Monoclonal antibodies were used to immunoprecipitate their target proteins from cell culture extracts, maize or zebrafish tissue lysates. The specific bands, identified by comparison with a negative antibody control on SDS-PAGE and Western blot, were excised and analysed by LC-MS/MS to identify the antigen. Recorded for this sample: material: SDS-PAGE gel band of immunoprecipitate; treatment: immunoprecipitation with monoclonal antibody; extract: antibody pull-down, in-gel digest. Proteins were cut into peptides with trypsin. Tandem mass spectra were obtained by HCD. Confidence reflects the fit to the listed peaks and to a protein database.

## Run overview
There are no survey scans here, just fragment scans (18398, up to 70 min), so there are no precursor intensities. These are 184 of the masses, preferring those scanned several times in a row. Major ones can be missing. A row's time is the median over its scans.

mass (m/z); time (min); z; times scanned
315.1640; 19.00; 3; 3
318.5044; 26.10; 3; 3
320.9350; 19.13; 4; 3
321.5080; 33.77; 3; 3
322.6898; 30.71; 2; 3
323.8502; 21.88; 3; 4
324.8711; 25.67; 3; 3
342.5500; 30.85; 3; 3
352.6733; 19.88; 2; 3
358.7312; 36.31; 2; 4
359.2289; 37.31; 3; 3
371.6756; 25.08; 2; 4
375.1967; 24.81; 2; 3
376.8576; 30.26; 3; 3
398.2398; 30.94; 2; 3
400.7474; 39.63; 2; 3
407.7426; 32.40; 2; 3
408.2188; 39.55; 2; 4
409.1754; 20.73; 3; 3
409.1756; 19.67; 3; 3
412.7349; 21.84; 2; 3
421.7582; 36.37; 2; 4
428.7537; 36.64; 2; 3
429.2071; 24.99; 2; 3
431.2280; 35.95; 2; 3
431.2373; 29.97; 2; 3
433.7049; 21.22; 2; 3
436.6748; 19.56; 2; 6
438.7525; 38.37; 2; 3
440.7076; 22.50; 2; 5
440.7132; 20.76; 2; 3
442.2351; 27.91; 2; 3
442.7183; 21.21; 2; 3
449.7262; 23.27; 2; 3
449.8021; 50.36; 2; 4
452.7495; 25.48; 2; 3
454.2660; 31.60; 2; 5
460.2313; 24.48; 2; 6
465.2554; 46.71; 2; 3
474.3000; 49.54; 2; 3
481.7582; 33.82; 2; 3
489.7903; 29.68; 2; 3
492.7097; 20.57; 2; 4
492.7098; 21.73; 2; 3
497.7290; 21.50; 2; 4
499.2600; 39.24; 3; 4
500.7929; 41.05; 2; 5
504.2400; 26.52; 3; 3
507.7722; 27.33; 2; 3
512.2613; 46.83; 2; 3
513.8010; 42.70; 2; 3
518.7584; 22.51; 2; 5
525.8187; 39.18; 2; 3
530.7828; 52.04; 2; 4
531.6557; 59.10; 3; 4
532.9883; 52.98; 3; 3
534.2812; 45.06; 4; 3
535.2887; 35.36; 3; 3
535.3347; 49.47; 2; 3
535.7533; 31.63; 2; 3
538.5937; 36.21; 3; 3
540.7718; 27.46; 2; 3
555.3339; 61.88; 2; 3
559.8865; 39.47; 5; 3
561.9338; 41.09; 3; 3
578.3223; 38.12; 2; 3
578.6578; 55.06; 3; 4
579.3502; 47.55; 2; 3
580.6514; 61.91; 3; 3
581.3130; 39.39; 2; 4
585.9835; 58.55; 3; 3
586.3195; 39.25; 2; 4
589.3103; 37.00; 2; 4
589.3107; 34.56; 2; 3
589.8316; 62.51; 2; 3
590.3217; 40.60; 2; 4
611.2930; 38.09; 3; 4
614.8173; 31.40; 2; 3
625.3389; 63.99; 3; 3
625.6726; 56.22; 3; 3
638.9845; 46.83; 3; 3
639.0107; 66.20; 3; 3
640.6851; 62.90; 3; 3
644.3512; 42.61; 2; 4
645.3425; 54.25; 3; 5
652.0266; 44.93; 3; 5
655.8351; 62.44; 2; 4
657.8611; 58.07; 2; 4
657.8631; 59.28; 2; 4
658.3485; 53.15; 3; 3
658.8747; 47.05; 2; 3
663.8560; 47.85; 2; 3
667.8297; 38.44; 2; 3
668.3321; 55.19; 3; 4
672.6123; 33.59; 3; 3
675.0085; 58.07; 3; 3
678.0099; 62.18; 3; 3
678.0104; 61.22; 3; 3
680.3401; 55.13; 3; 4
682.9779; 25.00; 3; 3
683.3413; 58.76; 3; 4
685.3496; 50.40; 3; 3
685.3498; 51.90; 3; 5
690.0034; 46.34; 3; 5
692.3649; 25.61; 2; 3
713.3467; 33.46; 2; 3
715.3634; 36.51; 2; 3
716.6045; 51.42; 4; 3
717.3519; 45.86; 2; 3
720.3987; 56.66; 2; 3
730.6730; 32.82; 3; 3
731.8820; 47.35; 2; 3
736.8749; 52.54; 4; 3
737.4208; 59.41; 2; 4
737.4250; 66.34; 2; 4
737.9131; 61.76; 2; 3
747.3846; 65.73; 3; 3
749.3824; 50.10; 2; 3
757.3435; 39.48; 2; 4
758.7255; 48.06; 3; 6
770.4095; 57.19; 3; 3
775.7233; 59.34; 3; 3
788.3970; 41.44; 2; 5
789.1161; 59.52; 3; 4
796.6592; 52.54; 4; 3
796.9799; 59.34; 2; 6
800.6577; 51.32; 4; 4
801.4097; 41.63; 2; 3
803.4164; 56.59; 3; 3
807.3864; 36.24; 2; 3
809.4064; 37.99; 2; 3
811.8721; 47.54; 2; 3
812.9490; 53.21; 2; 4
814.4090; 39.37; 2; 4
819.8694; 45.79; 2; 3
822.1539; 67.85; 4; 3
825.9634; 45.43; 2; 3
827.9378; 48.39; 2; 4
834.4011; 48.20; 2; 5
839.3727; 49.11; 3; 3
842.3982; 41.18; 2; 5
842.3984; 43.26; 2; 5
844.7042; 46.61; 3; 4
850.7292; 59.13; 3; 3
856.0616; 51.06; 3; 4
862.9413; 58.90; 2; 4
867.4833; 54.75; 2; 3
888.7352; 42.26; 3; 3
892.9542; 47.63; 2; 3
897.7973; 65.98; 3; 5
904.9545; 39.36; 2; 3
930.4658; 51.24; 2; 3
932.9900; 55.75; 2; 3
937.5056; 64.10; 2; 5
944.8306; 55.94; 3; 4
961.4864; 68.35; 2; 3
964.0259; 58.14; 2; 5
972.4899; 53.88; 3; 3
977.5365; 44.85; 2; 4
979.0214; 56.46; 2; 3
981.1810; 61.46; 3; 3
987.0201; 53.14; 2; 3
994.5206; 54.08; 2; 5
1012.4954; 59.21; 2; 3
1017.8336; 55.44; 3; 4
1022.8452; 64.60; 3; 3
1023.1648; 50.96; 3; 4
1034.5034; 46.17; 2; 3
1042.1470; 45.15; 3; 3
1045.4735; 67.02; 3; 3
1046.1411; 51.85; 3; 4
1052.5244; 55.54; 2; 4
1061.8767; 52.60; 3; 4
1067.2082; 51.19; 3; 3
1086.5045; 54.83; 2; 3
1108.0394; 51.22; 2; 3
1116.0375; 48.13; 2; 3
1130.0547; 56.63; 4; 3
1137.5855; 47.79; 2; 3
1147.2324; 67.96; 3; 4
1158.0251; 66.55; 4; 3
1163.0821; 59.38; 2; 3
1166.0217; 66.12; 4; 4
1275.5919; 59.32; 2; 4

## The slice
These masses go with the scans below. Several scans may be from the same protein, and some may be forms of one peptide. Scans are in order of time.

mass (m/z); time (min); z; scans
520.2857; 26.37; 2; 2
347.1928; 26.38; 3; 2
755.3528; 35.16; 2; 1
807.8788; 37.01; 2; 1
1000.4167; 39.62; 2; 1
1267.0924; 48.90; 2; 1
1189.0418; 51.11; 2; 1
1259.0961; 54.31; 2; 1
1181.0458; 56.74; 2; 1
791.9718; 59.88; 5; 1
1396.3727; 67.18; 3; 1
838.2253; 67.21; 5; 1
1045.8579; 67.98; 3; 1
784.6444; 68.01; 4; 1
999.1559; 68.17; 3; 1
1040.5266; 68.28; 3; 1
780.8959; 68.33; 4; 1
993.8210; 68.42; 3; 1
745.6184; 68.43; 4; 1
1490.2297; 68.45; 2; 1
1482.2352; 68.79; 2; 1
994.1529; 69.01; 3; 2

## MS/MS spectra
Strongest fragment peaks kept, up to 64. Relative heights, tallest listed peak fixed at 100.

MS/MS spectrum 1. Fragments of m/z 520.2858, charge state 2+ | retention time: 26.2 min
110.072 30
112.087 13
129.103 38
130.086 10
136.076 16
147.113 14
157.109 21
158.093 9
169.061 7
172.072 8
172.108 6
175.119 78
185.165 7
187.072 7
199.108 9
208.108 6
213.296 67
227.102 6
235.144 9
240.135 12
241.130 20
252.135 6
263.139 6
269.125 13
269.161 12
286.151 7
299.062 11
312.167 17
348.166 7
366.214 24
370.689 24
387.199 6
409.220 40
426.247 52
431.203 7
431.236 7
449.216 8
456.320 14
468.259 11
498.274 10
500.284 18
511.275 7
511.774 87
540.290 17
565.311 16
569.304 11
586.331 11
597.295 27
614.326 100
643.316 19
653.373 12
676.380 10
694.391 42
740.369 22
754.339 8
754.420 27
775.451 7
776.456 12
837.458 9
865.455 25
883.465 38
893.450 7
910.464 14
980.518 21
Matched peaks: imm R-NH3 at 112.087, y_1-H2O at 157.109, y_1-NH3 at 158.093, y_1 at 175.119, internal PPG at 252.135, b_2-NH3 at 269.125, b_2 at 286.151, y_3-NH3 at 312.167, b_3 at 387.199, y_4-NH3 at 409.220, y_4 at 426.247, b_4 at 500.284, p-NH3²⁺ at 511.774, y_5 at 540.290, a_5 at 586.331, b_5-NH3 at 597.295, b_5 at 614.326, y_6 at 653.373, y_7 at 754.420, a_8 at 837.458, b_8 at 865.455, y_8 at 883.465
Candidates, best first:
#1 RETLNPPGR (prob. 99%)

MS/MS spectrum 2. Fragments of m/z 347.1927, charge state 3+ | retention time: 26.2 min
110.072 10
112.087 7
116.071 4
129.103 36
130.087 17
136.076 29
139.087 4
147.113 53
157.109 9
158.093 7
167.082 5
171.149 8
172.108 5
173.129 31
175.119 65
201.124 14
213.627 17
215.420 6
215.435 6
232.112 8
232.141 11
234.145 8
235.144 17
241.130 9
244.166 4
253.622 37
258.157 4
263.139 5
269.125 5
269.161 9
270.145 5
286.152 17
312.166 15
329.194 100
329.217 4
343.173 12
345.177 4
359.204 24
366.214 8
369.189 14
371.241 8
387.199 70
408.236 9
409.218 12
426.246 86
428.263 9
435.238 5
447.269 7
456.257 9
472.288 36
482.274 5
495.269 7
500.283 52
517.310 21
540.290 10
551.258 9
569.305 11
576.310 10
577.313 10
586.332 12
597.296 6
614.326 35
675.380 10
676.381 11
The same neutral mass as scan 1, at another charge and at about the same time. Recurring here: scan 1's b_2, b_3, b_4, b_5, y_1, y_4 and y_5.
Matched peaks: imm R-NH3 at 112.087, y_1-H2O at 157.109, y_1-NH3 at 158.093, y_1 at 175.119, y_4²⁺ at 213.627, y_2 at 232.141, a_2 at 258.157, b_2-NH3 at 269.125, b_2 at 286.152, y_3-NH3 at 312.166, y_3 at 329.194, a_3 at 359.204, b_3-H2O at 369.189, b_3 at 387.199, y_4-H2O at 408.236, y_4-NH3 at 409.218, y_4 at 426.246, a_4 at 472.288, b_4-H2O at 482.274, b_4 at 500.283, y_5 at 540.290, a_5 at 586.332, b_5-NH3 at 597.296, b_5 at 614.326
Candidates, best first:
#1 RETLNPPGR (prob. 99%)

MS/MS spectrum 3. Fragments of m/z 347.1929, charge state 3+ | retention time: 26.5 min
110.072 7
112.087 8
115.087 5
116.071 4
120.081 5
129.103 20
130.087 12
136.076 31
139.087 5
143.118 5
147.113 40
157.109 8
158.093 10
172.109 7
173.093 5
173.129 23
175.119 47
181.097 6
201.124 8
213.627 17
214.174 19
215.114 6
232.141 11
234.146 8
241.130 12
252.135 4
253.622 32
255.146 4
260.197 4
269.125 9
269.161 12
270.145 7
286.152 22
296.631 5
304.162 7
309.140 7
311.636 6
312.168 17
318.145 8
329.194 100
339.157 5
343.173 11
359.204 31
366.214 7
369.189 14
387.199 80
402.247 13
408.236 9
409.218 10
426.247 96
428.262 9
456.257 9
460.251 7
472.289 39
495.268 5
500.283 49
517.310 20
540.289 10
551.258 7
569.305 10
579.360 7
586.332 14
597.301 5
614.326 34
Same neutral mass as scan 1, at another charge and at about the same time. Shared peaks include scan 1's b_2, b_3, b_4, b_5, y_1, y_4 and y_5.
Matched peaks: imm R-NH3 at 112.087, y_1-H2O at 157.109, y_1-NH3 at 158.093, y_1 at 175.119, y_4²⁺ at 213.627, y_2-NH3 at 215.114, y_2 at 232.141, internal PPG at 252.135, b_2-NH3 at 269.125, b_2 at 286.152, y_3-NH3 at 312.168, y_3 at 329.194, a_3 at 359.204, b_3-H2O at 369.189, b_3 at 387.199, y_4-H2O at 408.236, y_4-NH3 at 409.218, y_4 at 426.247, a_4 at 472.289, b_4 at 500.283, y_5 at 540.289, a_5 at 586.332, b_5-NH3 at 597.301, b_5 at 614.326
Candidates, best first:
#1 RETLNPPGR (prob. 99%)

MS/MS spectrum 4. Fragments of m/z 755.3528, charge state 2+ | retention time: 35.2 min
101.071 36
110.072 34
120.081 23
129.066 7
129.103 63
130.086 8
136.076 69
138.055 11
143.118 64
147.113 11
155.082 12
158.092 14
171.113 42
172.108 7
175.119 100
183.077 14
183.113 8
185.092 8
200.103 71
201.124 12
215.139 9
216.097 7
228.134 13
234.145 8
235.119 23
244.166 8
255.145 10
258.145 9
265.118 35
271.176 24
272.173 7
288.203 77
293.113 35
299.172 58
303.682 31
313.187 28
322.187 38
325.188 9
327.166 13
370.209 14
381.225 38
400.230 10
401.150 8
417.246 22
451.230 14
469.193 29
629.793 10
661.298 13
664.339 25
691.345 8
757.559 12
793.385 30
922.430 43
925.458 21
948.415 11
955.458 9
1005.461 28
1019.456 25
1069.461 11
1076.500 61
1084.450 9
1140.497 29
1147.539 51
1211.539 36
Matched peaks: imm Q at 101.071, imm F at 120.081, a_2 at 143.118, y_1-NH3 at 158.092, b_2 at 171.113, y_1 at 175.119, a_3 at 271.176, b_3 at 299.172, y_2 at 322.187, b_4 at 370.209, y_3 at 451.230, y_11-H2O²⁺ at 661.298, y_5 at 664.339, y_6 at 793.385, y_7 at 922.430, y_8-CH4SO at 1005.461, y_8 at 1069.461, y_9-CH4SO at 1076.500, y_9 at 1140.497, y_10-CH4SO at 1147.539, y_10 at 1211.539
Candidates, best first:
#1 AVQAAM[Oxidation]EENVEFR (prob. 99%)

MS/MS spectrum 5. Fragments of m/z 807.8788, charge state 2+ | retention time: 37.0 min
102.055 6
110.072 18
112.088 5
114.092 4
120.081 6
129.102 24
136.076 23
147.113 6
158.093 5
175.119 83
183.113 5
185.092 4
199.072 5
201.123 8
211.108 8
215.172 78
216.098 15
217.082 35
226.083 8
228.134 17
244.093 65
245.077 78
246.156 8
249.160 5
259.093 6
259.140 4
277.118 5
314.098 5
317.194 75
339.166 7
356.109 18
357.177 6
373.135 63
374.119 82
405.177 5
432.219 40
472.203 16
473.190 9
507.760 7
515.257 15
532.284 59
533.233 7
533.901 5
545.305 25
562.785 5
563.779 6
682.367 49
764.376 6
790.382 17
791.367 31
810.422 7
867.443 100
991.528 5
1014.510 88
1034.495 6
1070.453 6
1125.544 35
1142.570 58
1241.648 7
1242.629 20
Matched peaks: imm E at 102.055, imm H at 110.072, imm R-NH3 at 112.088, imm F at 120.081, y_1-NH3 at 158.093, y_1 at 175.119, a_2 at 217.082, internal VQ at 228.134, b_2 at 245.077, y_2 at 246.156, internal EE at 259.093, y_3 at 317.194, internal EVQ-H2O at 339.166, b_3-H2O at 356.109, internal EVQ at 357.177, b_3 at 374.119, y_4 at 432.219, b_4 at 473.190, y_9²⁺ at 507.760, y_5 at 545.305, y_10-H2O²⁺ at 562.785, y_6 at 682.367, y_7 at 810.422, y_8 at 867.443, y_9 at 1014.510, b_9 at 1070.453, y_10-NH3 at 1125.544, y_10 at 1142.570, y_11 at 1241.648
Candidates, best first:
#1 N[Deamidated]EEVQFGQHLDAAR (prob. 80%)

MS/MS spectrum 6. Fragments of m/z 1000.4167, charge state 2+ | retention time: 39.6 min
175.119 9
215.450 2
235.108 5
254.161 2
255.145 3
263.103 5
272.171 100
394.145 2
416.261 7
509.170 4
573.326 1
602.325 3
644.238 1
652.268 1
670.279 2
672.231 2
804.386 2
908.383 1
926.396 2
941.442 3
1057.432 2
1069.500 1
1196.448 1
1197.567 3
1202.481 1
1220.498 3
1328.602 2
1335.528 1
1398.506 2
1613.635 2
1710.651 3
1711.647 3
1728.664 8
Matched peaks: y_1 at 175.119, a_2 at 235.108, y_2-H2O at 254.161, y_2-NH3 at 255.145, b_2 at 263.103, y_2 at 272.171, b_3 at 394.145, b_4 at 509.170, y_5 at 602.325, a_5 at 644.238, b_5 at 672.231, y_7 at 804.386, y_8 at 941.442, y_9 at 1069.500, b_10 at 1196.448, y_11 at 1197.567, y_12 at 1328.602, b_12 at 1398.506, b_14 at 1613.635, b_15-H2O at 1710.651, b_15-NH3 at 1711.647, b_15 at 1728.664
Candidates, best first:
#1 DFMDYMGAQHSDSKDPR (prob. 99%)

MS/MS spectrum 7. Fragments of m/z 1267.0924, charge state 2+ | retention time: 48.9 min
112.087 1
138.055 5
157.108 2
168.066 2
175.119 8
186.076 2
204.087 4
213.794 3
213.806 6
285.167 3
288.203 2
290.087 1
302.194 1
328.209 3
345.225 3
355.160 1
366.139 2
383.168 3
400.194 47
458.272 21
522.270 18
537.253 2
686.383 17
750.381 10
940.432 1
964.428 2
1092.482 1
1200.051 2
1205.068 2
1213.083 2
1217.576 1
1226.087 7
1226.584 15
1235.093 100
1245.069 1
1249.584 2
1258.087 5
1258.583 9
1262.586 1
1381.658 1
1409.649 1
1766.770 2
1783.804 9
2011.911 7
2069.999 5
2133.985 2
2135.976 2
Matched peaks: imm R-NH3 at 112.087, y_1-H2O at 157.108, y_1 at 175.119, b_2 at 285.167, y_2 at 288.203, b_3-NH3 at 383.168, b_3 at 400.194, y_4-CH4SO at 458.272, y_4 at 522.270, b_4 at 537.253, y_6-CH4SO at 686.383, y_6 at 750.381, b_16-NH3²⁺ at 940.432, b_7 at 964.428, b_8 at 1092.482, p-CH4SO²⁺ at 1235.093, p-H2O²⁺ at 1258.087, p-NH3²⁺ at 1258.583, b_10 at 1262.586, a_11 at 1381.658, b_11 at 1409.649, b_15-NH3 at 1766.770, b_15 at 1783.804, b_17 at 2011.911, y_18-CH4SO at 2069.999, y_18 at 2133.985
Candidates, best first:
#1 RQDHTYYQGLFSTADLDSM[Oxidation]LR (prob. 99%)

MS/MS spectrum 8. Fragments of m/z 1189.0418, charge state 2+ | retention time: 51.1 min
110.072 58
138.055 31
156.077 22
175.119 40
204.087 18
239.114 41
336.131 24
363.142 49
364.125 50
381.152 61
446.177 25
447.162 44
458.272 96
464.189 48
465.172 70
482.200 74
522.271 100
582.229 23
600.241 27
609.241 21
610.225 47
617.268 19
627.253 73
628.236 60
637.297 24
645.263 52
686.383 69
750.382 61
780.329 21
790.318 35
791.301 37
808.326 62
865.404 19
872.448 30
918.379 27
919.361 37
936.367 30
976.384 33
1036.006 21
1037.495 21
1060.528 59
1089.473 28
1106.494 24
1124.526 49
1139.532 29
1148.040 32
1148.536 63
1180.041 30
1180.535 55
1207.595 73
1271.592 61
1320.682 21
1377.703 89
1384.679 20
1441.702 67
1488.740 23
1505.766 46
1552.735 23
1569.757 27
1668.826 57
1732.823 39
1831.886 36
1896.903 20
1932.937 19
Against scan 7, the neutral mass is about 156.10 Da lighter. The peaks in common include scan 7's y_1, y_4 and y_6. Moved by the same mass: that scan's b_4 to 381.152 (b_3 here), b_7 to 808.326 (b_6 here), b_10 to 1106.494 (b_9 here).
Matched peaks: imm H at 110.072, y_1 at 175.119, internal HT at 239.114, b_3-H2O at 363.142, b_3-NH3 at 364.125, b_3 at 381.152, y_4-CH4SO at 458.272, b_4-H2O at 464.189, b_4-NH3 at 465.172, b_4 at 482.200, y_4 at 522.271, a_5 at 617.268, b_5-H2O at 627.253, b_5-NH3 at 628.236, y_5 at 637.297, b_5 at 645.263, y_6-CH4SO at 686.383, y_6 at 750.382, a_6 at 780.329, b_6-H2O at 790.318, b_6-NH3 at 791.301, b_6 at 808.326, y_7 at 865.404, y_8-CH4SO at 872.448, b_7-H2O at 918.379, b_7-NH3 at 919.361, b_8-NH3 at 976.384, y_9 at 1037.495, y_10-CH4SO at 1060.528, b_9-NH3 at 1089.473, b_9 at 1106.494, y_10 at 1124.526, p-H2O²⁺ at 1180.041, p-NH3²⁺ at 1180.535, y_11-CH4SO at 1207.595, y_11 at 1271.592, y_12-CH4SO at 1320.682, y_13-CH4SO at 1377.703, y_12 at 1384.679, y_13 at 1441.702, y_14-CH4SO at 1505.766, y_14-NH3 at 1552.735, y_14 at 1569.757, y_15-CH4SO at 1668.826, y_15 at 1732.823, y_16-CH4SO at 1831.886, y_17-CH4SO at 1932.937
Candidates, best first:
#1 QDHTYYQGLFSTADLDSM[Oxidation]LR (prob. 99%)

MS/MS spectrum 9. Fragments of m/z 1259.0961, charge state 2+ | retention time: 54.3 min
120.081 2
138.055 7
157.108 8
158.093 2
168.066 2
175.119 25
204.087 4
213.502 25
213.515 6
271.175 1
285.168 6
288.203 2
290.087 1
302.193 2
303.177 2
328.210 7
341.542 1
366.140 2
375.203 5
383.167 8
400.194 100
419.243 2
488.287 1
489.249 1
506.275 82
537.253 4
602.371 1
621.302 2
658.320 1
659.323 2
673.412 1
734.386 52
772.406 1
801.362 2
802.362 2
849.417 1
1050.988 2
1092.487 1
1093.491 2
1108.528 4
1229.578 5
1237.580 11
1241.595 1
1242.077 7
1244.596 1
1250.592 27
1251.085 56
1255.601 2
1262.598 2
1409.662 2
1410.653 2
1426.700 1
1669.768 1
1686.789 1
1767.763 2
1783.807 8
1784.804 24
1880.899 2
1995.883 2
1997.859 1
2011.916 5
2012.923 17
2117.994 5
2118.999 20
Relative to scan 7, the neutral mass is about 15.99 Da lighter. Recurring here: that scan's b_4, b_8, b_10, b_11, b_15, b_17, y_1 and y_2. Shifted by that mass: scan 7's y_4 to 506.275, y_6 to 734.386, y_18 to 2117.994.
Matched peaks: imm F at 120.081, y_1-H2O at 157.108, y_1-NH3 at 158.093, y_1 at 175.119, y_2-NH3 at 271.175, b_2 at 285.168, y_2 at 288.203, b_3-NH3 at 383.167, b_3 at 400.194, y_3 at 419.243, y_4-NH3 at 489.249, y_4 at 506.275, b_4 at 537.253, y_5 at 621.302, y_6 at 734.386, b_6 at 801.362, b_6 iso1 at 802.362, y_7 at 849.417, y_18-NH3²⁺ at 1050.988, b_8 at 1092.487, b_8 iso1 at 1093.491, y_10 at 1108.528, y_11-H2O at 1237.580, p-NH3²⁺ at 1250.592, p-NH3²⁺ iso1 at 1251.085, y_11 at 1255.601, b_10 at 1262.598, b_11 at 1409.662, b_15 at 1783.807, b_17 at 2011.916, y_18 at 2117.994
Candidates, best first:
#1 RQDHTYYQGLFSTADLDSMLR (prob. 99%)

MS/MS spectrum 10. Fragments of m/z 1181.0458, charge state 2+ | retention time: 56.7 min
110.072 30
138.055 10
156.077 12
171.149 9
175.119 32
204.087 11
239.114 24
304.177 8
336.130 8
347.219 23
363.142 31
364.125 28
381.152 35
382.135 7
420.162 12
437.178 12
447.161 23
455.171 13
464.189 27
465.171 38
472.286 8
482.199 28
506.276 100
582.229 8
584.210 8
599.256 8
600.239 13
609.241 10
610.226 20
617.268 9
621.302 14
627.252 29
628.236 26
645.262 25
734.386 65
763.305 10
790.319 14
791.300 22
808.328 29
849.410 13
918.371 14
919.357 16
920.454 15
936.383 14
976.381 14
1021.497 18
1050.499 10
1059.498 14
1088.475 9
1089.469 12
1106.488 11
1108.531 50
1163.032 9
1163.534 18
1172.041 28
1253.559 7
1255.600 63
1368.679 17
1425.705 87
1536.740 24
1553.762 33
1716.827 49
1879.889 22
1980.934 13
Against scan 8, the neutral mass is about 15.99 Da lighter. The peaks in common include that scan's b_3, b_4, b_5, b_6, b_9 and y_1. Shifted by that mass: that scan's y_4 to 506.276, y_5 to 621.302, y_6 to 734.386, y_7 to 849.410, y_9 to 1021.497.
Matched peaks: imm H at 110.072, y_1 at 175.119, internal HT at 239.114, b_3-H2O at 363.142, b_3-NH3 at 364.125, b_3 at 381.152, b_4-H2O at 464.189, b_4-NH3 at 465.171, b_4 at 482.199, y_4 at 506.276, a_5 at 617.268, y_5 at 621.302, b_5-H2O at 627.252, b_5-NH3 at 628.236, b_5 at 645.262, y_6 at 734.386, b_6-H2O at 790.319, b_6-NH3 at 791.300, b_6 at 808.328, y_7 at 849.410, b_7-H2O at 918.371, b_7-NH3 at 919.357, y_8 at 920.454, b_7 at 936.383, b_8-NH3 at 976.381, y_9 at 1021.497, y_18-H2O²⁺ at 1050.499, y_18²⁺ at 1059.498, b_9-H2O at 1088.475, b_9-NH3 at 1089.469, b_9 at 1106.488, y_10 at 1108.531, p-H2O²⁺ at 1172.041, b_10 at 1253.559, y_11 at 1255.600, y_12 at 1368.679, y_13 at 1425.705, y_14-NH3 at 1536.740, y_14 at 1553.762, y_15 at 1716.827, y_16 at 1879.889, y_17 at 1980.934
Candidates, best first:
#1 QDHTYYQGLFSTADLDSMLR (prob. 99%)

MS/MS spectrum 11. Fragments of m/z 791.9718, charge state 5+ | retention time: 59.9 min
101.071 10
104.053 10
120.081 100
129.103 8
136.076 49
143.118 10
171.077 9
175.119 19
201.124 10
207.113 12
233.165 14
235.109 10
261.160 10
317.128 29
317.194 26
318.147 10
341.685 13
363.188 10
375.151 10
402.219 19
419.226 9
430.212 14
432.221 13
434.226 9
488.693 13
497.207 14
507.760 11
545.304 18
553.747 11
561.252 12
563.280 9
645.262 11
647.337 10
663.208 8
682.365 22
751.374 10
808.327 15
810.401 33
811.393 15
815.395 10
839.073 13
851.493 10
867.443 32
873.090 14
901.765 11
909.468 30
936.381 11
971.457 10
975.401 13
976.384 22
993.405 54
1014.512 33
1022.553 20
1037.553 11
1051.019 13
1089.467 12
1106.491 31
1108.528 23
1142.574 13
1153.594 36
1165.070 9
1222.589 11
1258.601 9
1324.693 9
Compared with scan 10, the neutral mass is about 1594.75 Da heavier. Recurring here: scan 10's b_5, b_6, b_7, b_9 and y_1.
Matched peaks: a_1 at 101.071, imm M at 104.053, imm F at 120.081, imm Y at 136.076, y_1 at 175.119, internal FS-CO at 207.113, internal LF-CO at 233.165, internal FS at 235.109, internal LF at 261.160, y_3 at 317.194, y_6²⁺ at 341.685, internal STAD at 375.151, y_4 at 432.221, y_8²⁺ at 434.226, b_8-NH3²⁺ at 488.693, b_8²⁺ at 497.207, y_9²⁺ at 507.760, y_5 at 545.304, b_9²⁺ at 553.747, y_10-NH3²⁺ at 563.280, b_5 at 645.262, y_6 at 682.365, b_6 at 808.327, y_21³⁺ at 815.395, y_22³⁺ at 839.073, y_8 at 867.443, y_24³⁺ at 901.765, b_7 at 936.381, b_8-H2O at 975.401, b_8-NH3 at 976.384, b_8 at 993.405, y_9 at 1014.512, y_18²⁺ at 1051.019, b_9-NH3 at 1089.467, b_9 at 1106.491, y_19²⁺ at 1108.528, y_10 at 1142.574, y_20²⁺ at 1165.070, y_21²⁺ at 1222.589
Candidates, best first:
#1 QDHTYYQGLFSTADLDSMLRNEEVQFGQHLDAAR (prob. 99%)

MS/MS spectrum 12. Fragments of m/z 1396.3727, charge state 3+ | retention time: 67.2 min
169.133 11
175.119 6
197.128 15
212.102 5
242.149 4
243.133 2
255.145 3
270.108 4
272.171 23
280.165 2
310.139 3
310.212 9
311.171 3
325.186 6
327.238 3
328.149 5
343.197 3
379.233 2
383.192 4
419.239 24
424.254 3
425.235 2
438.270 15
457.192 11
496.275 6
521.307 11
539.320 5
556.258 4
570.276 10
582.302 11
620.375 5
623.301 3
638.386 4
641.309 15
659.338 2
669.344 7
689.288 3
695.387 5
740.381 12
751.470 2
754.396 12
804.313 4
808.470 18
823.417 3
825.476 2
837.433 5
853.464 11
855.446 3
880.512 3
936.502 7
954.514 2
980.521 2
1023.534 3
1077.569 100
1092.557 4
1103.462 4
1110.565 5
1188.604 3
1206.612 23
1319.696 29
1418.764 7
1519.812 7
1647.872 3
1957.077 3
Matched peaks: a_2 at 169.133, y_1 at 175.119, b_2 at 197.128, internal PN at 212.102, internal LQ at 242.149, internal EL at 243.133, y_2-NH3 at 255.145, internal PGD at 270.108, y_2 at 272.171, b_3-H2O at 280.165, internal PTE-H2O at 310.139, internal PVL at 310.212, internal LQT-H2O at 325.186, internal PTE at 328.149, internal LQT at 343.197, internal GEPV at 383.192, y_3 at 419.239, internal PVLQ at 438.270, internal PTEE at 457.192, internal PGDLL at 496.275, internal PVLQT at 539.320, b_5 at 556.258, internal PTEEL at 570.276, y_4 at 582.302, internal PVLQTV at 638.386, internal PTEELA at 641.309, internal PGDLLY at 659.338, b_6 at 669.344, internal PNFSQD at 689.288, y_5 at 695.387, b_7 at 740.381, y_6 at 808.470, b_8 at 853.464, b_9-H2O at 936.502, b_9 at 954.514, y_8 at 980.521, b_10-H2O at 1023.534, y_9 at 1077.569, b_11-H2O at 1110.565, y_10-H2O at 1188.604, y_10 at 1206.612, y_11 at 1319.696, y_12 at 1418.764, y_13 at 1519.812, y_14 at 1647.872, y_17 at 1957.077
Candidates, best first:
#1 VPTEELALTSSPNFSQDDLGEPVLQTVLEPGDLLYFPR (prob. 99%)

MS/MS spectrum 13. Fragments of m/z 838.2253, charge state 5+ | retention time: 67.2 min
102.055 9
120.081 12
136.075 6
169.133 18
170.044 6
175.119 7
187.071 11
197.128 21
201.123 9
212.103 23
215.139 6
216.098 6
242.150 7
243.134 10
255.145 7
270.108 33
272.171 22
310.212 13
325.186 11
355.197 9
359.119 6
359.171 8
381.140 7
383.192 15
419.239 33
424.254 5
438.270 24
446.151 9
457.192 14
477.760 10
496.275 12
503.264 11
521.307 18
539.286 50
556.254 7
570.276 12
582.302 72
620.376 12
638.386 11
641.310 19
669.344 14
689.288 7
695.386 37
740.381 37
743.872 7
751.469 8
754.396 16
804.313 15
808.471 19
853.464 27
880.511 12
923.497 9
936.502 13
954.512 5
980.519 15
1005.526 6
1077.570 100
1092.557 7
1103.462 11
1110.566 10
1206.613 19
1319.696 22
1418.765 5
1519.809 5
The same neutral mass as scan 12, in a different charge state and at about the same time. Recurring here: scan 12's y_5, y_6, y_8, y_9, y_10, y_11, y_12 and y_13.
Matched peaks: imm E at 102.055, imm F at 120.081, imm Y at 136.075, a_2 at 169.133, y_1 at 175.119, internal GE at 187.071, b_2 at 197.128, internal TV at 201.123, internal PN at 212.103, internal LT at 215.139, internal SQ at 216.098, internal LQ at 242.150, internal EL at 243.134, y_2-NH3 at 255.145, internal PGD at 270.108, y_2 at 272.171, internal PVL at 310.212, internal QDD at 359.119, internal PNF at 359.171, internal GEPV at 383.192, y_3 at 419.239, internal PVLQ at 438.270, internal SQDD at 446.151, internal PTEE at 457.192, internal PGDLL at 496.275, y_9²⁺ at 539.286, internal PTEEL at 570.276, y_4 at 582.302, internal PVLQTV at 638.386, internal PTEELA at 641.310, b_6 at 669.344, internal PNFSQD at 689.288, y_5 at 695.386, b_7 at 740.381, y_6 at 808.471, b_8 at 853.464, y_7 at 923.497, b_9-H2O at 936.502, b_9 at 954.512, y_8 at 980.519, y_9 at 1077.570, b_11-H2O at 1110.566, y_10 at 1206.613, y_11 at 1319.696, y_12 at 1418.765, y_13 at 1519.809
Candidates, best first:
#1 VPTEELALTSSPNFSQDDLGEPVLQTVLEPGDLLYFPR (prob. 99%)

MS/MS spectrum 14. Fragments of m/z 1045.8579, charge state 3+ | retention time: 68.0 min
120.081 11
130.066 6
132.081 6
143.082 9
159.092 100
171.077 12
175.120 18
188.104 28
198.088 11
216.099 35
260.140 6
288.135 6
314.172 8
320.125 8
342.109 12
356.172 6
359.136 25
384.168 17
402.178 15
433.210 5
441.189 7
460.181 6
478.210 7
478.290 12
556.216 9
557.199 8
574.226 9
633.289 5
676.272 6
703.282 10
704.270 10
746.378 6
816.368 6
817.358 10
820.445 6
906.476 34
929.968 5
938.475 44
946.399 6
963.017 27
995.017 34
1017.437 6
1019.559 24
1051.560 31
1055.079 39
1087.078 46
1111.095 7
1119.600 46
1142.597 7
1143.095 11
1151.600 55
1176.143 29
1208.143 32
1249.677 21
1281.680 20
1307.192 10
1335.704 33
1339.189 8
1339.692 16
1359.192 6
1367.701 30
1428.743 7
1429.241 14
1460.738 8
Matched peaks: imm F at 120.081, internal AA at 143.082, imm W at 159.092, y_1 at 175.120, a_2 at 188.104, b_2-H2O at 198.088, b_2 at 216.099, internal TW-CO at 260.140, internal TW at 288.135, internal LEA at 314.172, internal GDF at 320.125, internal WGD at 359.136, b_3-H2O at 384.168, b_3 at 402.178, internal GDFL at 433.210, b_4-H2O at 441.189, internal TWGD at 460.181, y_3 at 478.290, b_5-H2O at 556.216, b_5-NH3 at 557.199, b_5 at 574.226, b_6-H2O at 703.282, b_6-NH3 at 704.270, b_7-H2O at 816.368, b_7-NH3 at 817.358, y_6 at 820.445, y_16-CH4SO²⁺ at 906.476, y_16-NH3²⁺ at 929.968, y_16²⁺ at 938.475, b_8-NH3 at 946.399, y_17-CH4SO²⁺ at 963.017, y_17²⁺ at 995.017, b_9-NH3 at 1017.437, y_18-CH4SO²⁺ at 1019.559, y_18²⁺ at 1051.560, y_19-CH4SO²⁺ at 1055.079, y_19²⁺ at 1087.078, y_20-CH4SO²⁺ at 1119.600, y_20-H2O²⁺ at 1142.597, y_20-NH3²⁺ at 1143.095, y_20²⁺ at 1151.600, y_21-CH4SO²⁺ at 1176.143, y_21²⁺ at 1208.143, y_22-CH4SO²⁺ at 1249.677, y_22²⁺ at 1281.680, y_23-CH4SO²⁺ at 1307.192, y_24-CH4SO²⁺ at 1335.704, y_23²⁺ at 1339.189, y_23²⁺ iso1 at 1339.692, y_24-NH3²⁺ at 1359.192, y_24²⁺ at 1367.701, y_25-CH4SO²⁺ at 1428.743, y_25-CH4SO²⁺ iso1 at 1429.241, y_25²⁺ at 1460.738
Candidates, best first:
#1 NTWGDFLEAILPLAVQAAM[Oxidation]EENVEFRR (prob. 99%)

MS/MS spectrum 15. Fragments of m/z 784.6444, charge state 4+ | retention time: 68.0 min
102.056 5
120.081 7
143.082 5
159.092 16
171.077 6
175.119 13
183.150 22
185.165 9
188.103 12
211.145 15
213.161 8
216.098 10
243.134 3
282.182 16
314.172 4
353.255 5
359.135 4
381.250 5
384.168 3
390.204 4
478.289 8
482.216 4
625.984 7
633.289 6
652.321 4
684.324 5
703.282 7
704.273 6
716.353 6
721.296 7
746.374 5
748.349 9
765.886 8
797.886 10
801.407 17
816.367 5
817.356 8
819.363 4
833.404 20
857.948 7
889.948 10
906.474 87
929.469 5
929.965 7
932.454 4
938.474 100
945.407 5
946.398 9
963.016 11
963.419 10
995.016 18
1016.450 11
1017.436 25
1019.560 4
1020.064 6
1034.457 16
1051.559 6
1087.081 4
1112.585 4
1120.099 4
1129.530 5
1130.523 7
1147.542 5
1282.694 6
The same neutral mass as scan 14, at another charge and at about the same time. Shared peaks include that scan's b_2, y_1, y_3, y_16²⁺, y_17²⁺, y_18²⁺ and y_19²⁺.
Matched peaks: imm E at 102.056, imm F at 120.081, internal AA at 143.082, imm W at 159.092, y_1 at 175.119, internal LP-CO at 183.150, a_2 at 188.103, internal LP at 211.145, b_2 at 216.098, internal LE at 243.134, internal PLA at 282.182, internal LEA at 314.172, internal WGD at 359.135, internal PLAV at 381.250, b_3-H2O at 384.168, internal FLE at 390.204, y_3 at 478.289, y_16³⁺ at 625.984, y_11-CH4SO²⁺ at 652.321, y_11²⁺ at 684.324, b_6-H2O at 703.282, b_6-NH3 at 704.273, y_12-CH4SO²⁺ at 716.353, b_6 at 721.296, y_12²⁺ at 748.349, y_13-CH4SO²⁺ at 765.886, y_13²⁺ at 797.886, y_14-CH4SO²⁺ at 801.407, b_7-H2O at 816.367, b_7-NH3 at 817.356, y_14²⁺ at 833.404, y_15-CH4SO²⁺ at 857.948, y_15²⁺ at 889.948, y_16-CH4SO²⁺ at 906.474, y_16-H2O²⁺ at 929.469, y_16-NH3²⁺ at 929.965, y_7-NH3 at 932.454, y_16²⁺ at 938.474, b_8-H2O at 945.407, b_8-NH3 at 946.398, y_17-CH4SO²⁺ at 963.016, b_8 at 963.419, y_17²⁺ at 995.016, b_9-H2O at 1016.450, b_9-NH3 at 1017.436, y_18-CH4SO²⁺ at 1019.560, y_18-CH4SO²⁺ iso1 at 1020.064, b_9 at 1034.457, y_18²⁺ at 1051.559, y_19²⁺ at 1087.081, b_10-H2O at 1129.530, b_10-NH3 at 1130.523, b_10 at 1147.542
Candidates, best first:
#1 NTWGDFLEAILPLAVQAAM[Oxidation]EENVEFRR (prob. 99%)

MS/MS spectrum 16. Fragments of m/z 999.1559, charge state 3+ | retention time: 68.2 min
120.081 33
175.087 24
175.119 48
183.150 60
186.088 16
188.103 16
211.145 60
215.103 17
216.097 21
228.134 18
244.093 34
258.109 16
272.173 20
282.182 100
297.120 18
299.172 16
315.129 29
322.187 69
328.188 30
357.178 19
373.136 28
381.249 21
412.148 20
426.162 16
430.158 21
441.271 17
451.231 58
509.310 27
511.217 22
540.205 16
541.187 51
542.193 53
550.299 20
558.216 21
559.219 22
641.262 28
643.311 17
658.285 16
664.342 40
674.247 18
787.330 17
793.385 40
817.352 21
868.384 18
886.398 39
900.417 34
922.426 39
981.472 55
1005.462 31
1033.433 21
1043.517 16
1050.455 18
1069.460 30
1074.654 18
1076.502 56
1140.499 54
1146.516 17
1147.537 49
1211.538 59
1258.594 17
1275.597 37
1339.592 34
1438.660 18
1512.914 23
Relative to scan 4, the neutral mass is about 1485.75 Da heavier. Recurring here: scan 4's y_2, y_3, y_5, y_6, y_7, y_8, y_9 and y_10.
Matched peaks: imm F at 120.081, y_1 at 175.119, a_2 at 188.103, b_2 at 216.097, internal PLA at 282.182, internal AVQ at 299.172, y_2 at 322.187, internal EEN at 373.136, internal PLAV at 381.249, y_3 at 451.231, internal PLAVQ at 509.310, y_4 at 550.299, y_5 at 664.342, y_6 at 793.385, y_7 at 922.426, y_8-CH4SO at 1005.462, b_9-NH3 at 1033.433, b_9 at 1050.455, y_8 at 1069.460, y_9-CH4SO at 1076.502, y_9 at 1140.499, b_10-NH3 at 1146.516, y_10-CH4SO at 1147.537, y_10 at 1211.538, y_11-CH4SO at 1275.597, y_11 at 1339.592, y_12 at 1438.660
Candidates, best first:
#1 NTW[Oxidation]GDFLEAILPLAVQAAM[Oxidation]EENVEFR (prob. 55%)

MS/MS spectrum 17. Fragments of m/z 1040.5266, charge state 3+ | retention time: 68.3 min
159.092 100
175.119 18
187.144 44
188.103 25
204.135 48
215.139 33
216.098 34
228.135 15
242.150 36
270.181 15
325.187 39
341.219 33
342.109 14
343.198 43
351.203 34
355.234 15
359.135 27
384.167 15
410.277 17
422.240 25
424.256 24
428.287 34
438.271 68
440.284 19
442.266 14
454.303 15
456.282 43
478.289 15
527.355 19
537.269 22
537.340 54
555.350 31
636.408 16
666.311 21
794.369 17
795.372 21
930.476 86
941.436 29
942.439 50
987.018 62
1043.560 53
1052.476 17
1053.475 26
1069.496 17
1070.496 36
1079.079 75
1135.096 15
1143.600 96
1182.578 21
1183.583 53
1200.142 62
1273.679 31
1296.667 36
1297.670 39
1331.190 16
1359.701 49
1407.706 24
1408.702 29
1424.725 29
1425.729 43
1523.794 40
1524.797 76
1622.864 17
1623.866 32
Compared with scan 15, the neutral mass is about 15.99 Da lighter. Shared peaks include that scan's b_2, y_1 and y_3. Shifted by that mass, divided by the ion's charge: that scan's y_16²⁺ to 930.476, y_17²⁺ to 987.018, y_18²⁺ to 1043.560, y_19²⁺ to 1079.079.
Matched peaks: imm W at 159.092, y_1 at 175.119, a_2 at 188.103, b_2 at 216.098, internal VQ at 228.135, internal WGD at 359.135, b_3-H2O at 384.167, y_3 at 478.289, y_16²⁺ at 930.476, y_17²⁺ at 987.018, y_18²⁺ at 1043.560, y_19²⁺ at 1079.079, y_20-NH3²⁺ at 1135.096, y_20²⁺ at 1143.600, y_21²⁺ at 1200.142, y_22²⁺ at 1273.679, y_23²⁺ at 1331.190, y_24²⁺ at 1359.701, b_14-H2O at 1523.794, b_15-H2O at 1622.864, b_15-H2O iso1 at 1623.866
Candidates, best first:
#1 NTWGDFLEAILPLAVQAAMEENVEFRR (prob. 90%)
Likely interfering peptide: TLAGLVVQLLQFQEDAFGK, 2+, precursor 1039.07. Ions: y_2 at 204.135, b_2 at 215.139, b_4 at 343.198, y_3 at 351.203, y_4 at 422.240, b_5 at 456.282, y_5 at 537.269, b_6 at 555.350, y_6 at 666.311, y_7 at 794.369, y_8 at 941.436, y_9 at 1069.496, y_10 at 1182.578

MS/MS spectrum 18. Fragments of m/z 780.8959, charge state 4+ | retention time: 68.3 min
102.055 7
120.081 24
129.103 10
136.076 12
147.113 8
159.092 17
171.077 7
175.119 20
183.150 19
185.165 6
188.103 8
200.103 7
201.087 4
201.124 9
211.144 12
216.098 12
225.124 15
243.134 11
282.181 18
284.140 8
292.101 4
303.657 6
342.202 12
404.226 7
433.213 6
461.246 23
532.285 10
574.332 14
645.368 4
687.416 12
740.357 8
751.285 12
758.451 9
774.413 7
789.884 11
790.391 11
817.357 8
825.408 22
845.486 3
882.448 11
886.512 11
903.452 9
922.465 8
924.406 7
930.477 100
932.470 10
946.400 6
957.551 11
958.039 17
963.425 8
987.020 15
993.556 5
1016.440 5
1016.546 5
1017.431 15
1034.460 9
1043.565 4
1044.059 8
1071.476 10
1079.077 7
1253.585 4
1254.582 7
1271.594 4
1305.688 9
Matched peaks: imm E at 102.055, imm F at 120.081, imm W at 159.092, y_1 at 175.119, internal LP-CO at 183.150, a_2 at 188.103, internal QA at 200.103, internal EA at 201.087, internal LP at 211.144, b_2 at 216.098, internal LE-H2O at 225.124, internal LE at 243.134, internal PLA at 282.181, internal VEFR at 532.285, y_12²⁺ at 740.357, y_13²⁺ at 789.884, y_13²⁺ iso1 at 790.391, b_7-NH3 at 817.357, y_14²⁺ at 825.408, y_16²⁺ at 930.477, b_8-NH3 at 946.400, b_8 at 963.425, y_17²⁺ at 987.020, b_9-H2O at 1016.440, b_9-NH3 at 1017.431, b_9 at 1034.460, y_18²⁺ at 1043.565, y_18²⁺ iso1 at 1044.059, y_19²⁺ at 1079.077
Candidates, best first:
#1 NTWGDFLEAILPLAVQAAMEENVEFRR picked at isotope +1 (prob. 90%)

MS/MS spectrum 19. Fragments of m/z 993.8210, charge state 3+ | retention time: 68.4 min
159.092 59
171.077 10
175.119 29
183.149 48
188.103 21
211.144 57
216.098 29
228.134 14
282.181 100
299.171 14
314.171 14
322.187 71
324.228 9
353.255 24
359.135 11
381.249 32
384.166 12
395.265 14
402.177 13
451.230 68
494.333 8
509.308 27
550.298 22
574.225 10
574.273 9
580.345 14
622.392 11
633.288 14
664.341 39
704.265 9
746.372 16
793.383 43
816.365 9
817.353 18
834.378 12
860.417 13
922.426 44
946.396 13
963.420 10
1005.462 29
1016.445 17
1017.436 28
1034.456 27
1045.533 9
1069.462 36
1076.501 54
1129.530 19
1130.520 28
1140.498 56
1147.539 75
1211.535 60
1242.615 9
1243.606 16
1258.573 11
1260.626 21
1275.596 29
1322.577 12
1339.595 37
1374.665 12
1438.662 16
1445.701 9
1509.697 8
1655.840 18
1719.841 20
Relative to scan 15, this peptide measures about 156.11 Da lighter. The peaks in common include that scan's b_2, b_8, b_9, b_10 and y_1. Shifted by that mass, divided by the ion's charge: that scan's y_3 to 322.187 (y_2 here), y_16²⁺ to 860.417 (y_15²⁺ here).
Matched peaks: imm W at 159.092, y_1 at 175.119, internal LP-CO at 183.149, a_2 at 188.103, internal LP at 211.144, b_2 at 216.098, internal VQ at 228.134, internal PLA at 282.181, internal AVQ at 299.171, internal LEA at 314.171, y_2 at 322.187, internal ILP at 324.228, internal WGD at 359.135, internal PLAV at 381.249, b_3-H2O at 384.166, internal AILP at 395.265, b_3 at 402.177, y_3 at 451.230, internal PLAVQ at 509.308, y_4 at 550.298, b_5 at 574.225, internal PLAVQA at 580.345, y_5 at 664.341, b_6-NH3 at 704.265, y_6 at 793.383, b_7-H2O at 816.365, b_7-NH3 at 817.353, b_7 at 834.378, y_15²⁺ at 860.417, y_7 at 922.426, b_8-NH3 at 946.396, b_8 at 963.420, y_8-CH4SO at 1005.462, b_9-H2O at 1016.445, b_9-NH3 at 1017.436, b_9 at 1034.456, y_8 at 1069.462, y_9-CH4SO at 1076.501, b_10-H2O at 1129.530, b_10-NH3 at 1130.520, y_9 at 1140.498, b_10 at 1147.539, y_10 at 1211.535, b_11-H2O at 1242.615, b_11-NH3 at 1243.606, b_11 at 1260.626, y_11-CH4SO at 1275.596, y_11-NH3 at 1322.577, y_11 at 1339.595, y_12-CH4SO at 1374.665, y_12 at 1438.662, y_13-CH4SO at 1445.701, y_13 at 1509.697, y_15-CH4SO at 1655.840, y_15 at 1719.841
Candidates, best first:
#1 NTWGDFLEAILPLAVQAAM[Oxidation]EENVEFR (prob. 99%)

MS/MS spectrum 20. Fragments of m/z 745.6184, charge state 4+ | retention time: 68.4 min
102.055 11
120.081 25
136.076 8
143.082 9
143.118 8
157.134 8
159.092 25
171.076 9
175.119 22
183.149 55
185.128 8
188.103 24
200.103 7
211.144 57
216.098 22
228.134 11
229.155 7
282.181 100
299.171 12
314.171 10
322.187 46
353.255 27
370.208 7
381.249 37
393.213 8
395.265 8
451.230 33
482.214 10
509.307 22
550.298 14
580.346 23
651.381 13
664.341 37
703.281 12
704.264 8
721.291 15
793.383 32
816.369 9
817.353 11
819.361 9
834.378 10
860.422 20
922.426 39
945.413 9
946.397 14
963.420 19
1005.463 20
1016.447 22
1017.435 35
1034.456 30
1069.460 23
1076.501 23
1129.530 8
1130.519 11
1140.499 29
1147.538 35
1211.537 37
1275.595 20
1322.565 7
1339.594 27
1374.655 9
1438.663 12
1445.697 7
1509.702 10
Same neutral mass as scan 19, at another charge and at about the same time. Recurring here: scan 19's y_7, y_8, y_9, y_10, y_11, y_12, y_13 and y_15²⁺.
Matched peaks: imm E at 102.055, imm F at 120.081, internal AA at 143.082, internal AI-CO at 157.134, imm W at 159.092, y_1 at 175.119, internal LP-CO at 183.149, internal AI at 185.128, a_2 at 188.103, internal QA at 200.103, internal LP at 211.144, b_2 at 216.098, internal VQ at 228.134, internal PLA at 282.181, internal AVQ at 299.171, internal LEA at 314.171, y_2 at 322.187, internal AVQA at 370.208, internal PLAV at 381.249, internal AILP at 395.265, y_3 at 451.230, internal PLAVQ at 509.307, y_4 at 550.298, internal PLAVQA at 580.346, y_5 at 664.341, b_6-H2O at 703.281, b_6-NH3 at 704.264, b_6 at 721.291, y_6 at 793.383, b_7-H2O at 816.369, b_7-NH3 at 817.353, b_7 at 834.378, y_15²⁺ at 860.422, y_7 at 922.426, b_8-H2O at 945.413, b_8-NH3 at 946.397, b_8 at 963.420, y_8-CH4SO at 1005.463, b_9-H2O at 1016.447, b_9-NH3 at 1017.435, b_9 at 1034.456, y_8 at 1069.460, y_9-CH4SO at 1076.501, b_10-H2O at 1129.530, b_10-NH3 at 1130.519, y_9 at 1140.499, b_10 at 1147.538, y_10 at 1211.537, y_11-CH4SO at 1275.595, y_11-NH3 at 1322.565, y_11 at 1339.594, y_12-CH4SO at 1374.655, y_12 at 1438.663, y_13-CH4SO at 1445.697, y_13 at 1509.702
Candidates, best first:
#1 NTWGDFLEAILPLAVQAAM[Oxidation]EENVEFR (prob. 99%)

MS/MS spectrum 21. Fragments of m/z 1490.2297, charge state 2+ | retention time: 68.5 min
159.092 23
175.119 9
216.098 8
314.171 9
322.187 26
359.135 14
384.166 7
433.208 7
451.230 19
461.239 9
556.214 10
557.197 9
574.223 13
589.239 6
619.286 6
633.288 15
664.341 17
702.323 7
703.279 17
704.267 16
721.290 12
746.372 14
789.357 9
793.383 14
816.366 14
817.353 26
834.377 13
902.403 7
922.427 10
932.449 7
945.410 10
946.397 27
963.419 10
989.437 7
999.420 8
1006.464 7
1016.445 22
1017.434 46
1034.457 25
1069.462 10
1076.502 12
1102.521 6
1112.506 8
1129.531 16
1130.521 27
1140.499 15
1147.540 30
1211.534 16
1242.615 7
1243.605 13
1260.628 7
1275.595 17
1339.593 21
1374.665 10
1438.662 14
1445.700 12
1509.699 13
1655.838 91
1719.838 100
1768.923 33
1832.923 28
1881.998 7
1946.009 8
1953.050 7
The same neutral mass as scan 20, at another charge and at about the same time. Shared peaks include scan 20's y_6, y_7, y_8, y_9, y_10, y_11, y_12 and y_13.
Matched peaks: imm W at 159.092, y_1 at 175.119, b_2 at 216.098, internal LEA at 314.171, y_2 at 322.187, internal WGD at 359.135, b_3-H2O at 384.166, internal GDFL at 433.208, y_3 at 451.230, internal FLEA at 461.239, b_5-H2O at 556.214, b_5-NH3 at 557.197, b_5 at 574.223, y_5 at 664.341, b_6-H2O at 703.279, b_6-NH3 at 704.267, b_6 at 721.290, y_6 at 793.383, b_7-H2O at 816.366, b_7-NH3 at 817.353, b_7 at 834.377, y_7 at 922.427, b_8-H2O at 945.410, b_8-NH3 at 946.397, b_8 at 963.419, a_9 at 1006.464, b_9-H2O at 1016.445, b_9-NH3 at 1017.434, b_9 at 1034.457, y_8 at 1069.462, y_9-CH4SO at 1076.502, b_10-H2O at 1129.531, b_10-NH3 at 1130.521, y_9 at 1140.499, b_10 at 1147.540, y_10 at 1211.534, b_11-H2O at 1242.615, b_11-NH3 at 1243.605, b_11 at 1260.628, y_11-CH4SO at 1275.595, y_11 at 1339.593, y_12-CH4SO at 1374.665, y_12 at 1438.662, y_13-CH4SO at 1445.700, y_13 at 1509.699, y_15-CH4SO at 1655.838, y_15 at 1719.838, b_16 at 1768.923, y_16 at 1832.923, y_17-CH4SO at 1881.998, y_17 at 1946.009, y_18-CH4SO at 1953.050
Candidates, best first:
#1 NTWGDFLEAILPLAVQAAM[Oxidation]EENVEFR (prob. 99%)

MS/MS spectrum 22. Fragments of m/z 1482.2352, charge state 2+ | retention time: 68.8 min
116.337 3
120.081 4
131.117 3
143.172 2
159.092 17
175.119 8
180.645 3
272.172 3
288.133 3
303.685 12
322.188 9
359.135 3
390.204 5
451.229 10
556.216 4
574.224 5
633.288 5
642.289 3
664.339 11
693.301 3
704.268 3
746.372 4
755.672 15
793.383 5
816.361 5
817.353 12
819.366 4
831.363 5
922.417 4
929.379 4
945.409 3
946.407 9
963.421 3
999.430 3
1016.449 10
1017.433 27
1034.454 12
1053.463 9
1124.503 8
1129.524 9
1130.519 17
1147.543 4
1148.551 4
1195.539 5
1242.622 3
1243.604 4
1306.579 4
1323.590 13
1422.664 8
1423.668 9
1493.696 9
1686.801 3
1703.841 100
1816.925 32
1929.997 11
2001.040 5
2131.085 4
Against scan 19, the neutral mass is about 15.99 Da lighter. The peaks in common include that scan's b_9, b_10, y_1, y_2, y_3, y_5, y_6 and y_7. Moved by the same mass: scan 19's y_8 to 1053.463, y_9 to 1124.503, y_10 to 1195.539, y_11 to 1323.590, y_12 to 1422.664.
Matched peaks: imm F at 120.081, imm W at 159.092, y_1 at 175.119, internal TW at 288.133, y_2 at 322.188, internal WGD at 359.135, internal FLE at 390.204, y_3 at 451.229, b_5-H2O at 556.216, b_5 at 574.224, y_5 at 664.339, b_6-NH3 at 704.268, y_6 at 793.383, b_7-H2O at 816.361, b_7-NH3 at 817.353, y_7 at 922.417, b_8-H2O at 945.409, b_8 at 963.421, b_9-H2O at 1016.449, b_9-NH3 at 1017.433, b_9 at 1034.454, y_8 at 1053.463, y_9 at 1124.503, b_10-H2O at 1129.524, b_10-NH3 at 1130.519, b_10 at 1147.543, b_10 iso1 at 1148.551, y_10 at 1195.539, b_11-H2O at 1242.622, b_11-NH3 at 1243.604, y_11-NH3 at 1306.579, y_11 at 1323.590, y_12 at 1422.664, y_12 iso1 at 1423.668, y_13 at 1493.696, y_15-NH3 at 1686.801, y_15 at 1703.841, y_16 at 1816.925, y_17 at 1929.997, y_18 at 2001.040
Candidates, best first:
#1 NTWGDFLEAILPLAVQAAMEENVEFR (prob. 99%)

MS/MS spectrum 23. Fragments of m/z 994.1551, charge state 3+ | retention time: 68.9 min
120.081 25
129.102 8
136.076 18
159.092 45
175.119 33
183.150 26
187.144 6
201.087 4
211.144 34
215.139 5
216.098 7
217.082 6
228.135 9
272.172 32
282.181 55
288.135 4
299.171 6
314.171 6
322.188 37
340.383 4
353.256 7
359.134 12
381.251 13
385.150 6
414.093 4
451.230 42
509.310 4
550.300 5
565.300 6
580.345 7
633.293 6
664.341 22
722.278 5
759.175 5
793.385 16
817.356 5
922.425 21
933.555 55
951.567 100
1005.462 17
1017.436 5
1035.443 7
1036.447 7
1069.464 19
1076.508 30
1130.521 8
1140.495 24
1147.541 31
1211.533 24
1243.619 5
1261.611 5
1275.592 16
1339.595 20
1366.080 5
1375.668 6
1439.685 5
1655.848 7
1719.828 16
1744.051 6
Relative to scan 21, this peptide measures about 1.00 Da heavier. Shared peaks include that scan's y_5, y_6, y_7, y_8, y_9, y_10, y_11 and y_15. Shifted by that mass: scan 21's b_6 to 722.278, b_9 to 1035.443, b_11 to 1261.611.
Matched peaks: imm F at 120.081, imm W at 159.092, y_1 at 175.119, internal LP-CO at 183.150, internal EA at 201.087, internal LP at 211.144, b_2 at 217.082, internal VQ at 228.135, internal PLA at 282.181, internal TW at 288.135, internal AVQ at 299.171, internal LEA at 314.171, y_2 at 322.188, internal WGD at 359.134, internal PLAV at 381.251, b_3-H2O at 385.150, y_3 at 451.230, internal PLAVQ at 509.310, y_4 at 550.300, internal PLAVQA at 580.345, y_5 at 664.341, b_6 at 722.278, y_6 at 793.385, b_7-H2O at 817.356, y_7 at 922.425, y_8-CH4SO at 1005.462, b_9-H2O at 1017.436, b_9 at 1035.443, b_9 iso1 at 1036.447, y_8 at 1069.464, y_9-CH4SO at 1076.508, b_10-H2O at 1130.521, y_9 at 1140.495, y_10-CH4SO at 1147.541, y_10 at 1211.533, b_11 at 1261.611, y_11-CH4SO at 1275.592, y_11 at 1339.595, y_15-CH4SO at 1655.848, y_15 at 1719.828
Candidates, best first:
#1 N[Deamidated]TWGDFLEAILPLAVQAAM[Oxidation]EENVEFR (prob. 90%)

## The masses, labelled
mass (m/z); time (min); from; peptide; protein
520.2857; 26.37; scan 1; RETLNPPGR; RIOX1
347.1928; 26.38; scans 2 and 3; RETLNPPGR; RIOX1
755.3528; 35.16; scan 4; AVQAAM[Oxidation]EENVEFR; RIOX1
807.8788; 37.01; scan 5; N[Deamidated]EEVQFGQHLDAAR (uncertain); RIOX1, if the peptide is right
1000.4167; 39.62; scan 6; DFMDYMGAQHSDSKDPR; RIOX1
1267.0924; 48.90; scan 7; RQDHTYYQGLFSTADLDSM[Oxidation]LR; RIOX1
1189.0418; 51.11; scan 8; QDHTYYQGLFSTADLDSM[Oxidation]LR; RIOX1
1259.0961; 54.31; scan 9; RQDHTYYQGLFSTADLDSMLR; RIOX1
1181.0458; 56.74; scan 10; QDHTYYQGLFSTADLDSMLR; RIOX1
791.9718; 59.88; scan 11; QDHTYYQGLFSTADLDSMLRNEEVQFGQHLDAAR; RIOX1
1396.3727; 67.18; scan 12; VPTEELALTSSPNFSQDDLGEPVLQTVLEPGDLLYFPR; RIOX1
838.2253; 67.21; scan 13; VPTEELALTSSPNFSQDDLGEPVLQTVLEPGDLLYFPR; RIOX1
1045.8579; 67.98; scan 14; NTWGDFLEAILPLAVQAAM[Oxidation]EENVEFRR; RIOX1
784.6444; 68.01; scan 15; NTWGDFLEAILPLAVQAAM[Oxidation]EENVEFRR; RIOX1
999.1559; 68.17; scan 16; NTW[Oxidation]GDFLEAILPLAVQAAM[Oxidation]EENVEFR (uncertain); RIOX1, if the peptide is right
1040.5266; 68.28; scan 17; NTWGDFLEAILPLAVQAAMEENVEFRR; RIOX1
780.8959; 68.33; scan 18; NTWGDFLEAILPLAVQAAMEENVEFRR picked at isotope +1; RIOX1
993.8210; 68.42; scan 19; NTWGDFLEAILPLAVQAAM[Oxidation]EENVEFR; RIOX1
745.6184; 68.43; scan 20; NTWGDFLEAILPLAVQAAM[Oxidation]EENVEFR; RIOX1
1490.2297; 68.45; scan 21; NTWGDFLEAILPLAVQAAM[Oxidation]EENVEFR; RIOX1
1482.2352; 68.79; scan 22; NTWGDFLEAILPLAVQAAMEENVEFR; RIOX1
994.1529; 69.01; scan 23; N[Deamidated]TWGDFLEAILPLAVQAAM[Oxidation]EENVEFR; RIOX1

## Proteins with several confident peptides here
- Scans 1, 2, 3, 4, 6, 7, 8, 9, 10, 11, 12, 13, 14, 15, 17, 18, 19, 20, 21, 22 and 23: 9 peptides of Ribosomal oxygenase 1 (RIOX1, Q9H6W3, Homo sapiens). These scans cover residues 232-266, 272-280, 364-401, 426-452 and 457-473 of its 641 residues. Scans 5 and 16 may belong here too.